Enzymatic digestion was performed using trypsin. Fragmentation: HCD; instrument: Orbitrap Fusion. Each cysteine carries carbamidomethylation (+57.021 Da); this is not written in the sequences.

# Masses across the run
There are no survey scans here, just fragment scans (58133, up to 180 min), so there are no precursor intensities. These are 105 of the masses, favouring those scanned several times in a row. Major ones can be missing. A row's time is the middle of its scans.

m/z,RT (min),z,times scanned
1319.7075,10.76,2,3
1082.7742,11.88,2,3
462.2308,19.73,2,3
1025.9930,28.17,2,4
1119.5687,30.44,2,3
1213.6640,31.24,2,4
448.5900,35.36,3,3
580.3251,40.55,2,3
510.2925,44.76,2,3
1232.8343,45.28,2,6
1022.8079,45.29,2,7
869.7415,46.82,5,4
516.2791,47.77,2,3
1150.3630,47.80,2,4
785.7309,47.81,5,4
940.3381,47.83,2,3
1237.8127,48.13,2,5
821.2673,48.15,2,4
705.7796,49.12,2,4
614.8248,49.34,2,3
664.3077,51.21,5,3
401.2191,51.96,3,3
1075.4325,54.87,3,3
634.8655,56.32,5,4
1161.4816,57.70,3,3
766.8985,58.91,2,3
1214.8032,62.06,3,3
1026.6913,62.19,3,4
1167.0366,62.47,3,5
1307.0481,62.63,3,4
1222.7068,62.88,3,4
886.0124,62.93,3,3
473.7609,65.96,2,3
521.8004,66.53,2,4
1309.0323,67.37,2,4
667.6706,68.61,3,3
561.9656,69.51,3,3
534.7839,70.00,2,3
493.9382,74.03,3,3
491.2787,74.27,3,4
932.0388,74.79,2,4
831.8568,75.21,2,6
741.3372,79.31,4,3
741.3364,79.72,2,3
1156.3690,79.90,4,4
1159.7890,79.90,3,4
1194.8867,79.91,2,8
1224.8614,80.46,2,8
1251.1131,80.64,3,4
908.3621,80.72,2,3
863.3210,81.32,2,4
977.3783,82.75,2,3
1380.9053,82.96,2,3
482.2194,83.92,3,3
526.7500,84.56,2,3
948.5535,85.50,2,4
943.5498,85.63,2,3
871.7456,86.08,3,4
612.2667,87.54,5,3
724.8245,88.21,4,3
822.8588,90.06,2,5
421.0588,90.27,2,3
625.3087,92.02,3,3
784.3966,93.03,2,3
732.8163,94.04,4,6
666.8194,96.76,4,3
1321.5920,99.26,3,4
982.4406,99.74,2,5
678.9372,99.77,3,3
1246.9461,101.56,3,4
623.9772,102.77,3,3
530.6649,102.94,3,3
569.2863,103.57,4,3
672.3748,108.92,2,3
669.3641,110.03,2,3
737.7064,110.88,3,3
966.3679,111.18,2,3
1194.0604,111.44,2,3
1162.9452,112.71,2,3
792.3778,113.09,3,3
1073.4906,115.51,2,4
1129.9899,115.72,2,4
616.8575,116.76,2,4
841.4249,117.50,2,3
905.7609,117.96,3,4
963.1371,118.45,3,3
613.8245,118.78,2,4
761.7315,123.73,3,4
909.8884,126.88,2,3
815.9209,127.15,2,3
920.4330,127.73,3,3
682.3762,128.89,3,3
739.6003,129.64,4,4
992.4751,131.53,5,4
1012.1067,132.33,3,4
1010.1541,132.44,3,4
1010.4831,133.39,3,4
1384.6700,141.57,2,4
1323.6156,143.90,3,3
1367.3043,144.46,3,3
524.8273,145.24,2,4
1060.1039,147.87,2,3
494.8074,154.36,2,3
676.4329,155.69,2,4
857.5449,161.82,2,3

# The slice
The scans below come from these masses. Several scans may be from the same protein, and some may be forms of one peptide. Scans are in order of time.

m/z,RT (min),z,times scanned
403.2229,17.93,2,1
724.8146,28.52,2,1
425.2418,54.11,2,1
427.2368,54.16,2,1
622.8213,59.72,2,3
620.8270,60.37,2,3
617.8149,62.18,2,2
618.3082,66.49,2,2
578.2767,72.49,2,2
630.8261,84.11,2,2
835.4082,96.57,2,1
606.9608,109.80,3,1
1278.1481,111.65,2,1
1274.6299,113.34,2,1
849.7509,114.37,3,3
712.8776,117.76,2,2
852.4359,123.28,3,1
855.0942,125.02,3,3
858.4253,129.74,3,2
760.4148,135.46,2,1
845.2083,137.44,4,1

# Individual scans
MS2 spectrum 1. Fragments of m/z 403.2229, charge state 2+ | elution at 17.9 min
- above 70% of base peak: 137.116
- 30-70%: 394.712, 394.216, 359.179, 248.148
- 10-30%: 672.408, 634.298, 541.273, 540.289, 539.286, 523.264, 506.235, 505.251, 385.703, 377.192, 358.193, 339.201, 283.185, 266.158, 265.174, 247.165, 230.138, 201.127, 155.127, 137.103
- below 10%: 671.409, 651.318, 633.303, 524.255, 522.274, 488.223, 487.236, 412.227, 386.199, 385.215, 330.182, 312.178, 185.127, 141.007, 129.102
Explained peaks: 137.12 y1-H2O, 155.13 y1, 248.15 b2-H2O, 265.17 y3-H2O, 266.16 b2, 283.19 y3, 377.19 b3-NH3, 394.22 b3, 394.71 precursor-NH3^2, 412.23 y4, 505.25 b4-H2O, 506.24 b4-NH3, 522.27 y5-H2O, 523.26 b4, 540.29 y5, 633.30 b6-H2O, 651.32 b6
Matches:
* EK(+8)QEAGK(+8): 0.98
From: High mobility group nucleosome-binding domain-containing protein 3 (HMGN3, Q15651)

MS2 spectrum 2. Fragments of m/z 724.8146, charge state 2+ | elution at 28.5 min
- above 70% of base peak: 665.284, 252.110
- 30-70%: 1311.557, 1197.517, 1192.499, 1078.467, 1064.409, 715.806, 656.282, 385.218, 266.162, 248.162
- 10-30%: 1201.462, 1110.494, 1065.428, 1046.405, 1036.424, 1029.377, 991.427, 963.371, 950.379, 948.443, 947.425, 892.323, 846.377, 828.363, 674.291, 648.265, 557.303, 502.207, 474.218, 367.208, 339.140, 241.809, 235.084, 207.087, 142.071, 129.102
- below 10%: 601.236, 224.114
Explained peaks: 224.11 a2, 235.08 b2-NH3, 248.16 y2, 252.11 b2, 266.16 internal HK, 339.14 b3, 367.21 y3-H2O, 385.22 y3, 474.22 y8^2, 502.21 b4, 557.30 y5, 601.24 b10^2, 656.28 y11^2, 665.28 b11^2, 715.81 precursor-H2O^2, 828.36 y7-H2O, 846.38 y7, 892.32 b7, 947.43 y8, 963.37 b8, 1046.41 b9-H2O, 1064.41 b9, 1110.49 y9, 1197.52 y10, 1201.46 b10, 1311.56 y11
Matches:
* HNSYTCEATHKT: 0.99

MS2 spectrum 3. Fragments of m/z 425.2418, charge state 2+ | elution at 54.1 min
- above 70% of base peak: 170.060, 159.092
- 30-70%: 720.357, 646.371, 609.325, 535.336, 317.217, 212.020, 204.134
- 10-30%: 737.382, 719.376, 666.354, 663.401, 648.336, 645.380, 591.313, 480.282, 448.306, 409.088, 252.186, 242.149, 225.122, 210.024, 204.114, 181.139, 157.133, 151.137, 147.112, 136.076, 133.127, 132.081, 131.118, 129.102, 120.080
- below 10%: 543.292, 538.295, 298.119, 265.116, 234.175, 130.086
Explained peaks: 133.13 y1-H2O, 151.14 y1, 159.09 imm W, 234.18 y2-H2O, 252.19 y2, 298.12 b2-NH3, 448.31 y4, 535.34 y5, 645.38 y6-H2O, 646.37 y6-NH3, 663.40 y6
Matches:
* WQSPVTK(+4): 0.99

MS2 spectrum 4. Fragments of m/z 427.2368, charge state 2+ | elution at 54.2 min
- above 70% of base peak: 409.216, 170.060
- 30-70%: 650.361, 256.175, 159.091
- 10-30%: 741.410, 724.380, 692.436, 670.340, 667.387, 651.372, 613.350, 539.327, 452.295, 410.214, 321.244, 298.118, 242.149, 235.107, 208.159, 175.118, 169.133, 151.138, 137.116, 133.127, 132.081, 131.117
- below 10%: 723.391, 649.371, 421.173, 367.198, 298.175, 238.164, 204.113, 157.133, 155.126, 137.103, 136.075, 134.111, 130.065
Compared with scan 3, the neutral mass is about 3.99 Da heavier. Shifted by that mass: that scan's y1 to 155.13, y2 to 256.18, y4 to 452.30, y5 to 539.33, y6 to 667.39.
Explained peaks: 137.12 y1-H2O, 155.13 y1, 159.09 imm W, 238.16 y2-H2O, 256.18 y2, 298.12 b2-NH3, 298.18 internal PVT, 452.30 y4, 539.33 y5, 649.37 y6-H2O, 650.36 y6-NH3, 667.39 y6
Matches:
* WQSPVTK(+8): 0.99

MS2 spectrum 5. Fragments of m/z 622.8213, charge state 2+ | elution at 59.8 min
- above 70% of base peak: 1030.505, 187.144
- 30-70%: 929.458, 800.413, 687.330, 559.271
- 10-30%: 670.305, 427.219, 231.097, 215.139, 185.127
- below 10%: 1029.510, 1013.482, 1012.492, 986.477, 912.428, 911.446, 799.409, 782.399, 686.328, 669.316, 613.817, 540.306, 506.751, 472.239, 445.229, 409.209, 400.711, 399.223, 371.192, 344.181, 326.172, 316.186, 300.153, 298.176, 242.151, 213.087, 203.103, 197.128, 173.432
Explained peaks: 185.13 y1, 187.14 a2, 197.13 b2-H2O, 203.10 internal TE-CO, 213.09 internal TE-H2O, 215.14 b2, 231.10 internal TE, 242.15 internal IQ, 298.18 b3-H2O, 300.15 y2, 316.19 b3, 326.17 internal LTE-H2O, 344.18 internal LTE, 371.19 y3, 400.71 y7^2, 427.22 b4-H2O, 445.23 b4, 472.24 y4, 506.75 y9-H2O^2, 540.31 b5-H2O, 559.27 y5, 613.82 precursor-H2O^2, 669.32 y6-H2O, 670.31 y6-NH3, 687.33 y6, 782.40 y7-H2O, 800.41 y7, 911.45 y8-H2O, 912.43 y8-NH3, 929.46 y8, 1012.49 y9-H2O, 1013.48 y9-NH3, 1030.51 y9
Matches:
* TLTEIQSTADR(+10): 0.99

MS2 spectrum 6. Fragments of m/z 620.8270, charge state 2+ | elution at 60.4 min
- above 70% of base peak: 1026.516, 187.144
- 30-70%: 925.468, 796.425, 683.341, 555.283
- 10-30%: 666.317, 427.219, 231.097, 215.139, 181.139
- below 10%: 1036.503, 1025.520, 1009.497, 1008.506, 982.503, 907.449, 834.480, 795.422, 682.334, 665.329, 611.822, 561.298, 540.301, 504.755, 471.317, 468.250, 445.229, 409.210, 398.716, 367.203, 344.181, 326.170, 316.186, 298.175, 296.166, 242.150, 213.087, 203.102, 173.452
Compared with scan 5, this peptide measures about 3.99 Da lighter. Shared peaks include that scan's b2, b3 and b4. Moved by the same mass: scan 5's y1 to 181.14, y2 to 296.17, y3 to 367.20, y4 to 468.25, y5 to 555.28.
Explained peaks: 181.14 y1, 187.14 a2, 203.10 internal TE-CO, 213.09 internal TE-H2O, 215.14 b2, 231.10 internal TE, 242.15 internal IQ, 296.17 y2, 298.18 b3-H2O, 316.19 b3, 326.17 internal LTE-H2O, 344.18 internal LTE, 367.20 y3, 398.72 y7^2, 427.22 b4-H2O, 445.23 b4, 468.25 y4, 504.76 y9-H2O^2, 540.30 b5-H2O, 555.28 y5, 561.30 y10-H2O^2, 611.82 precursor-H2O^2, 665.33 y6-H2O, 666.32 y6-NH3, 683.34 y6, 796.43 y7, 907.45 y8-H2O, 925.47 y8, 1008.51 y9-H2O, 1009.50 y9-NH3, 1026.52 y9
Matches:
* TLTEIQSTADR(+6): 0.99

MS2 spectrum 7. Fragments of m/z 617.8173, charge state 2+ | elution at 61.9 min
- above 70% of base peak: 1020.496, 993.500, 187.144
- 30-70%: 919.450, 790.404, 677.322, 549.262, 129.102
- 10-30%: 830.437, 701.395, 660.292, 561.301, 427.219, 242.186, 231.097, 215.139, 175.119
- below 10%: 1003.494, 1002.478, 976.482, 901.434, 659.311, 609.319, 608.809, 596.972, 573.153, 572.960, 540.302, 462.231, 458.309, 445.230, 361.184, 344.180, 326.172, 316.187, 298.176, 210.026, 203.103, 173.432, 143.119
Compared with scan 6, this peptide measures about 6.02 Da lighter. The peaks in common include that scan's b2, b3 and b4. Moved by the same mass: that scan's y1 to 175.12, y3 to 361.18, y4 to 462.23, y5 to 549.26, y6 to 677.32.
Explained peaks: 175.12 y1, 187.14 a2, 203.10 internal TE-CO, 215.14 b2, 231.10 internal TE, 298.18 b3-H2O, 316.19 b3, 326.17 internal LTE-H2O, 344.18 internal LTE, 361.18 y3, 427.22 b4-H2O, 445.23 b4, 462.23 y4, 540.30 b5-H2O, 549.26 y5, 608.81 precursor-H2O^2, 659.31 y6-H2O, 660.29 y6-NH3, 677.32 y6, 790.40 y7, 901.43 y8-H2O, 919.45 y8, 1002.48 y9-H2O, 1020.50 y9
Matches:
* TLTEIQSTADR: 0.99

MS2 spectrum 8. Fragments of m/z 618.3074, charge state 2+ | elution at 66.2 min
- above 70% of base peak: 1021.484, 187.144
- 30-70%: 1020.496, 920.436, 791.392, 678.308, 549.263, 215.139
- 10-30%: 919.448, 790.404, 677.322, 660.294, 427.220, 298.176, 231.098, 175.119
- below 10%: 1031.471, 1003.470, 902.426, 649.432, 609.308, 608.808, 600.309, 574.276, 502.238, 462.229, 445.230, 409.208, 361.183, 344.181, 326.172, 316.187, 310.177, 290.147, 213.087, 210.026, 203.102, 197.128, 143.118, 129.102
Relative to scan 7, this peptide measures about 0.98 Da heavier. The peaks in common include scan 7's b2, b3, b4, y1, y3, y4 and y5. Shifted by that mass: scan 7's y6 to 678.31, y7 to 791.39, y8 to 920.44, y9 to 1021.48.
Explained peaks: 175.12 y1, 187.14 a2, 197.13 b2-H2O, 203.10 internal TE-CO, 213.09 internal TE-H2O, 215.14 b2, 231.10 internal TE, 290.15 y2, 298.18 b3-H2O, 316.19 b3, 326.17 internal LTE-H2O, 344.18 internal LTE, 361.18 y3, 427.22 b4-H2O, 445.23 b4, 462.23 y4, 502.24 y9-H2O^2, 549.26 y5, 609.31 precursor-H2O^2, 660.29 y6-H2O, 678.31 y6, 791.39 y7, 902.43 y8-H2O, 920.44 y8, 1003.47 y9-H2O, 1021.48 y9
Matches:
* TLTEIQ(deam)STADR: 0.98

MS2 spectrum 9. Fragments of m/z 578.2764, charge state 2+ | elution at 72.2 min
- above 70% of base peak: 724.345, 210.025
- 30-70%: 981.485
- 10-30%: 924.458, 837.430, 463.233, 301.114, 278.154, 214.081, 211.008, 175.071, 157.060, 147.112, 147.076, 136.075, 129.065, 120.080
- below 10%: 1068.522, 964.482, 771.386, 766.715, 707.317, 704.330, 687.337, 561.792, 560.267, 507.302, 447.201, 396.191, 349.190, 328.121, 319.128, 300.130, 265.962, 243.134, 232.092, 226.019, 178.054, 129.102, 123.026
Explained peaks: 120.08 imm F, 129.10 y1-H2O, 147.08 a2, 147.11 y1, 157.06 b2-H2O, 175.07 b2, 214.08 b3-H2O, 232.09 b3, 278.15 y2, 300.13 internal NNA, 301.11 b4-H2O, 319.13 b4, 349.19 y3, 447.20 internal FNNA, 463.23 y4, 707.32 y6-NH3, 724.35 y6, 837.43 y7, 924.46 y8, 981.49 y9, 1068.52 y10
Matches:
* SSGSLFNNAMK: 0.99

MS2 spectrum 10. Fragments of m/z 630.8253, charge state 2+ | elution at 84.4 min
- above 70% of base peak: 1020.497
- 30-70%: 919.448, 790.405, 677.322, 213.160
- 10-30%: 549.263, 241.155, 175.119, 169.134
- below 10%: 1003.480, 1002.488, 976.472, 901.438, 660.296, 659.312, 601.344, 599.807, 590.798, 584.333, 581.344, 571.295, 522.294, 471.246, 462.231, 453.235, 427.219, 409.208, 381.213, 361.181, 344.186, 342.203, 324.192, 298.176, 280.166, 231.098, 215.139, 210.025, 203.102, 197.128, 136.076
Against scan 7, this peptide measures about 26.02 Da heavier. Shared peaks include scan 7's y1, y3, y4, y5, y6, y7, y8 and y9. Moved by the same mass: scan 7's b2 to 241.16, b3 to 342.20, b4 to 471.25.
Explained peaks: 175.12 y1, 197.13 internal LT-H2O, 203.10 internal TE-CO, 213.16 a2, 215.14 internal LT, 231.10 internal TE, 241.16 b2, 324.19 b3-H2O, 342.20 b3, 361.18 y3, 453.24 b4-H2O, 462.23 y4, 471.25 b4, 549.26 y5, 584.33 b5, 659.31 y6-H2O, 660.30 y6-NH3, 677.32 y6, 790.41 y7, 901.44 y8-H2O, 919.45 y8, 1002.49 y9-H2O, 1020.50 y9
Matches:
* (+26)-TLTEIQSTADR: 0.70

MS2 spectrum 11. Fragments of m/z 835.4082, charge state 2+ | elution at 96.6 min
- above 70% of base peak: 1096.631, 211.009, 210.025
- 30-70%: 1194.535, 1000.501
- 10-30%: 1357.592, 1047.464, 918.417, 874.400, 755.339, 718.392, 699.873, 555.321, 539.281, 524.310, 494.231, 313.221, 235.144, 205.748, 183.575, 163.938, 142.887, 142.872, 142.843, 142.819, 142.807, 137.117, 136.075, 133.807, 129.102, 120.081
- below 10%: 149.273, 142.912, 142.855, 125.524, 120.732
Explained peaks: 120.08 imm F, 129.10 y1-H2O, 136.08 imm Y, 313.22 b3, 539.28 y5, 918.42 y8, 1047.46 y9, 1194.54 y10, 1357.59 y11
Matches:
* KALYFEYTDGTFSK: 0.90

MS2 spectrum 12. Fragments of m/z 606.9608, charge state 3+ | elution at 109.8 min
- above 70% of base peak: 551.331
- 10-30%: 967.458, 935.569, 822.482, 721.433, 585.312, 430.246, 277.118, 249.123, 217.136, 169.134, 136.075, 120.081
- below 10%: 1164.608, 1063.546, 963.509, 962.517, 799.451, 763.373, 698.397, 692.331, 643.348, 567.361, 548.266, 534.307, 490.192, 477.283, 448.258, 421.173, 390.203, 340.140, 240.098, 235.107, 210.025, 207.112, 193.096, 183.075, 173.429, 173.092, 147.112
Explained peaks: 120.08 imm F, 136.08 imm Y, 147.11 y1, 430.25 y3-H2O, 448.26 y3, 585.31 y4, 698.40 y5, 799.45 y6, 962.52 y7
Matches:
* ASGYTFTEYTIHW(ox)VK: 0.35

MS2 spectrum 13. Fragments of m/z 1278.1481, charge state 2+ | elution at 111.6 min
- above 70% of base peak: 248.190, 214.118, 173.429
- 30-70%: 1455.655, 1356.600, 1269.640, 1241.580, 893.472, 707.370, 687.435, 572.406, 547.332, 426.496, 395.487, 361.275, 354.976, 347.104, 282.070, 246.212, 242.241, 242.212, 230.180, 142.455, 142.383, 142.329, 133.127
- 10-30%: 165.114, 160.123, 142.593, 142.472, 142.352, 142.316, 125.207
Explained peaks: 133.13 y1-H2O, 214.12 b2, 230.18 y2-H2O, 246.21 internal LK(+4), 248.19 y2, 347.10 internal CGE, 361.28 y3, 547.33 y5, 572.41 b5, 687.44 b6, 707.37 y6, 893.47 y8, 1241.58 y11, 1269.64 precursor-NH3^2, 1356.60 y12, 1455.66 y13
Matches:
* VNLK(+4)LDQADVVDCSTSVCGELPK(+4): 0.99

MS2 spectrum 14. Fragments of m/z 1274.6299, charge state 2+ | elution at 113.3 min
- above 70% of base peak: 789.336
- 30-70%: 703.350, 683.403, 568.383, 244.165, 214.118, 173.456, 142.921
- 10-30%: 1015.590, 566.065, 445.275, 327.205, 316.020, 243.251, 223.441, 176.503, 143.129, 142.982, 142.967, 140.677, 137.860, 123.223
Explained peaks: 214.12 b2, 244.17 y2, 327.21 b3, 568.38 b5, 683.40 b6, 703.35 y6
Matches:
* VNLKLDQADVVDCSTSVCGELPK isolated at M+1: 0.90

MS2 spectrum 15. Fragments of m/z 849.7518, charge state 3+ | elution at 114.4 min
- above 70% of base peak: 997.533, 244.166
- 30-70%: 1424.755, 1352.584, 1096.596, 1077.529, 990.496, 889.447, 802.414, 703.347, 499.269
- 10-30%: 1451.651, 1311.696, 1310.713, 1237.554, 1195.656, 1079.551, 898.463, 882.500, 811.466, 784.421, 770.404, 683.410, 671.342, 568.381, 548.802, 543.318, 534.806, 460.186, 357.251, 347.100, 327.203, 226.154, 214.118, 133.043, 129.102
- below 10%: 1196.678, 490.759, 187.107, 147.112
Explained peaks: 129.10 y1-H2O, 133.04 imm C(cam), 147.11 y1, 187.11 internal SV, 214.12 b2, 226.15 y2-H2O, 244.17 y2, 327.20 b3, 347.10 internal CGE, 357.25 y3, 460.19 internal CGEL, 490.76 b9-NH3^2, 499.27 b9^2, 543.32 y5, 548.80 b10^2, 568.38 b5, 683.41 b6, 703.35 y6, 802.41 y7, 811.47 b7, 882.50 b8, 889.45 y8, 990.50 y9, 997.53 b9, 1077.53 y10, 1096.60 b10, 1195.66 b11, 1237.55 y11, 1310.71 b12, 1352.58 y12, 1451.65 y13
Matches:
* VNLKLDQADVVDCSTSVCGELPK: 0.99

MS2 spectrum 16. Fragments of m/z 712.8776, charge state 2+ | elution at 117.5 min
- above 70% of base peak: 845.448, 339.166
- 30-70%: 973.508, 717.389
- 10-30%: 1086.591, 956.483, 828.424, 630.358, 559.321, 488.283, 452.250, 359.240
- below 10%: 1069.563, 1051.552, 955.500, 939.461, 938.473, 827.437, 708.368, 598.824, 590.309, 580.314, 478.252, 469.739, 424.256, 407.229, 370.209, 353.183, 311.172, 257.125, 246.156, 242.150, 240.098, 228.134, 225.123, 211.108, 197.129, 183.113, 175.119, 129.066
Explained peaks: 175.12 y1, 197.13 a2, 225.12 b2, 228.13 internal LN, 311.17 a3, 339.17 b3, 424.26 a4, 452.25 b4, 956.48 y7-NH3, 973.51 y7, 1069.56 y8-NH3, 1086.59 y8
Matches:
* (pyro)-QLNLYGFRKM(ox)R: 0.90

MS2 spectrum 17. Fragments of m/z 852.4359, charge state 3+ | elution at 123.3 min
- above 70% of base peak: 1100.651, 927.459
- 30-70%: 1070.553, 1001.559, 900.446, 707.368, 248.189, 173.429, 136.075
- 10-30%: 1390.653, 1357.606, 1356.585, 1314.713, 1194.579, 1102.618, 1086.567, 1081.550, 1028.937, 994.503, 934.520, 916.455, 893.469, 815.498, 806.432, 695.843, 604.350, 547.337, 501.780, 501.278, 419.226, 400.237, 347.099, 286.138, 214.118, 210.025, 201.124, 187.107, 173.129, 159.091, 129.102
The same neutral mass as scan 13, at another charge, but 12 min later. Recurring here: scan 13's b2, y2, y5, y6, y8 and y12.
Explained peaks: 214.12 b2, 248.19 y2, 286.14 internal ADV, 347.10 internal CGE, 501.28 b9^2, 547.34 y5, 707.37 y6, 806.43 y7, 815.50 b7, 893.47 y8, 916.46 b17-NH3^2, 994.50 y9, 1001.56 b9, 1081.55 y10, 1194.58 b22-NH3^2, 1314.71 b12, 1356.59 y12
Matches:
* VNLK(+4)LDQADVVDCSTSVCGELPK(+4): 0.99

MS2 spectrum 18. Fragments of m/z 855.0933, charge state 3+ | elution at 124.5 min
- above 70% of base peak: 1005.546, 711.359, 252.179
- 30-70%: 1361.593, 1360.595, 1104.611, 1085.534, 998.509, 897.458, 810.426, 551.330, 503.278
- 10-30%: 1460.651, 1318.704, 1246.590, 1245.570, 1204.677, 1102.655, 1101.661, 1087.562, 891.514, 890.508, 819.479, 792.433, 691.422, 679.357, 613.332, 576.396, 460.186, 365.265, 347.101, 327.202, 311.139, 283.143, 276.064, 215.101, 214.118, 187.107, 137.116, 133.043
Explained peaks: 133.04 imm C(cam), 137.12 y1-H2O, 187.11 internal SV, 214.12 b2, 215.10 internal DV, 252.18 y2, 276.06 internal DC, 327.20 b3, 347.10 internal CGE, 365.27 y3, 460.19 internal CGEL, 503.28 b9^2, 551.33 y5, 576.40 b5, 691.42 b6, 711.36 y6, 810.43 y7, 819.48 b7, 890.51 b8, 891.51 b8 M+1, 897.46 y8, 998.51 y9, 1005.55 b9, 1085.53 y10, 1104.61 b10, 1245.57 y11, 1318.70 b12, 1360.60 y12, 1361.59 y12 M+1
Matches:
* VNLK(+8)LDQADVVDCSTSVCGELPK(+8): 0.99

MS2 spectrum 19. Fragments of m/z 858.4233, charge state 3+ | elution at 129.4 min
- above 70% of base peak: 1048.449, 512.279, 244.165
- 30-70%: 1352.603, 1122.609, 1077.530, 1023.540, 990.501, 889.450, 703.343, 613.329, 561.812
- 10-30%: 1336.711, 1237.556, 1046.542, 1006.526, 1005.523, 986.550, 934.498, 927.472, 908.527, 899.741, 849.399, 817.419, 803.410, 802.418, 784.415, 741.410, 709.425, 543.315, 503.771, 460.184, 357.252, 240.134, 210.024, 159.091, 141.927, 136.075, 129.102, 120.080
Against scan 15, the neutral mass is about 26.01 Da heavier. Recurring here: scan 15's y5, y6, y7, y8, y9, y10, y11 and y12. Moved by the same mass, divided by the ion's charge: scan 15's b2 to 240.13, b6 to 709.43, b8 to 908.53, b9 to 1023.54, b9^2 to 512.28.
Explained peaks: 129.10 y1-H2O, 240.13 b2, 244.17 y2, 357.25 y3, 460.18 internal CGEL, 503.77 b9-NH3^2, 512.28 b9^2, 543.32 y5, 561.81 b10^2, 703.34 y6, 709.43 b6, 784.42 y7-H2O, 802.42 y7, 889.45 y8, 908.53 b8, 990.50 y9, 1005.52 b9-H2O, 1006.53 b9-NH3, 1023.54 b9, 1077.53 y10, 1122.61 b10, 1237.56 y11, 1336.71 b12, 1352.60 y12
Matches:
* (+26)-VNLKLDQADVVDCSTSVCGELPK: 0.65

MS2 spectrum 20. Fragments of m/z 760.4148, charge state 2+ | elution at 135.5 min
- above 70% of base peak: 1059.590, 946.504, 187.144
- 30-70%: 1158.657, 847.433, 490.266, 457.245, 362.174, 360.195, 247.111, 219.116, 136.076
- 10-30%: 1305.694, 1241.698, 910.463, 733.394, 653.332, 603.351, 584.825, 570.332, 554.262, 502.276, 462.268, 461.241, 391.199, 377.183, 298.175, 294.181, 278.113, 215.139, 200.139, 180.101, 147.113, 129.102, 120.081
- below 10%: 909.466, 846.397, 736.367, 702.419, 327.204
Explained peaks: 120.08 imm F, 129.10 y1-H2O, 136.08 imm Y, 147.11 y1, 187.14 a2, 215.14 b2, 219.12 internal M(ox)V-CO, 247.11 internal M(ox)V, 278.11 internal NY, 294.18 y2, 298.18 b3-CH4SO, 327.20 internal LVN, 360.20 internal LM(ox)V, 362.17 b3, 377.18 internal VNY, 391.20 internal NYI, 457.25 y3, 461.24 b4, 490.27 internal LVNY, 554.26 internal NYIY, 570.33 y4, 733.39 y5, 847.43 y6, 946.50 y7, 1059.59 y8, 1158.66 y9, 1241.70 y10-CH4SO, 1305.69 y10
Matches:
* TLM(ox)VLVNYIYFK: 0.99

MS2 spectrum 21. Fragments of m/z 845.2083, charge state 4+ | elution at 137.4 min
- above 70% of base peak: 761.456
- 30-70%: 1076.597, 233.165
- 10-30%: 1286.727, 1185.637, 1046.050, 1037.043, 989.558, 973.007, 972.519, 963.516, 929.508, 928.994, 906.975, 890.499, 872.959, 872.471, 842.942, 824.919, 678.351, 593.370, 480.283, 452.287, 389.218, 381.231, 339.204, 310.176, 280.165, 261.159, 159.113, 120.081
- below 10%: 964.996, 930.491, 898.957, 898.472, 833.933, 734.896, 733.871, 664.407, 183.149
Explained peaks: 120.08 imm F, 233.17 a2, 261.16 b2, 310.18 y2, 339.20 internal PALG, 381.23 y7^2, 389.22 b3, 452.29 internal PALGI, 480.28 y4, 593.37 y5, 664.41 y6, 761.46 y7, 872.47 b15^2, 890.50 y8, 928.99 b16^2, 930.49 b7, 963.52 b17-H2O^2, 972.52 b17^2, 989.56 y9, 1037.04 b18-H2O^2, 1046.05 b18^2, 1076.60 y10, 1185.64 b21-H2O^2, 1286.73 y12
Matches:
* IFQWQNIHLAGGLHQLSFPLSVEPALGIYK isolated at M+1: 0.85

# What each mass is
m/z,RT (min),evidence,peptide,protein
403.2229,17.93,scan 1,EK(+8)QEAGK(+8),HMGN3
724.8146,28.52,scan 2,HNSYTCEATHKT,-
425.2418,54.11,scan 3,WQSPVTK(+4),-
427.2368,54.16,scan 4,WQSPVTK(+8),-
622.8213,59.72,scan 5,TLTEIQSTADR(+10),-
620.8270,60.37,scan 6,TLTEIQSTADR(+6),-
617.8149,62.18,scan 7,TLTEIQSTADR,-
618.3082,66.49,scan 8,TLTEIQ(deam)STADR,-
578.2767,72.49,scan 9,SSGSLFNNAMK,-
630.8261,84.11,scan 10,(+26)-TLTEIQSTADR (uncertain),-
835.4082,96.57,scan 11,KALYFEYTDGTFSK,-
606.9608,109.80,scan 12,ASGYTFTEYTIHW(ox)VK (only a guess),-
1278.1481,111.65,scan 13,VNLK(+4)LDQADVVDCSTSVCGELPK(+4),-
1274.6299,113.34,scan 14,VNLKLDQADVVDCSTSVCGELPK isolated at M+1,-
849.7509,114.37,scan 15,VNLKLDQADVVDCSTSVCGELPK,-
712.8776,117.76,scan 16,(pyro)-QLNLYGFRKM(ox)R,-
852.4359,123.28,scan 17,VNLK(+4)LDQADVVDCSTSVCGELPK(+4),-
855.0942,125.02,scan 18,VNLK(+8)LDQADVVDCSTSVCGELPK(+8),-
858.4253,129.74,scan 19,(+26)-VNLKLDQADVVDCSTSVCGELPK (uncertain),-
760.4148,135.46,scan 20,TLM(ox)VLVNYIYFK,-
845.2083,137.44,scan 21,IFQWQNIHLAGGLHQLSFPLSVEPALGIYK isolated at M+1,-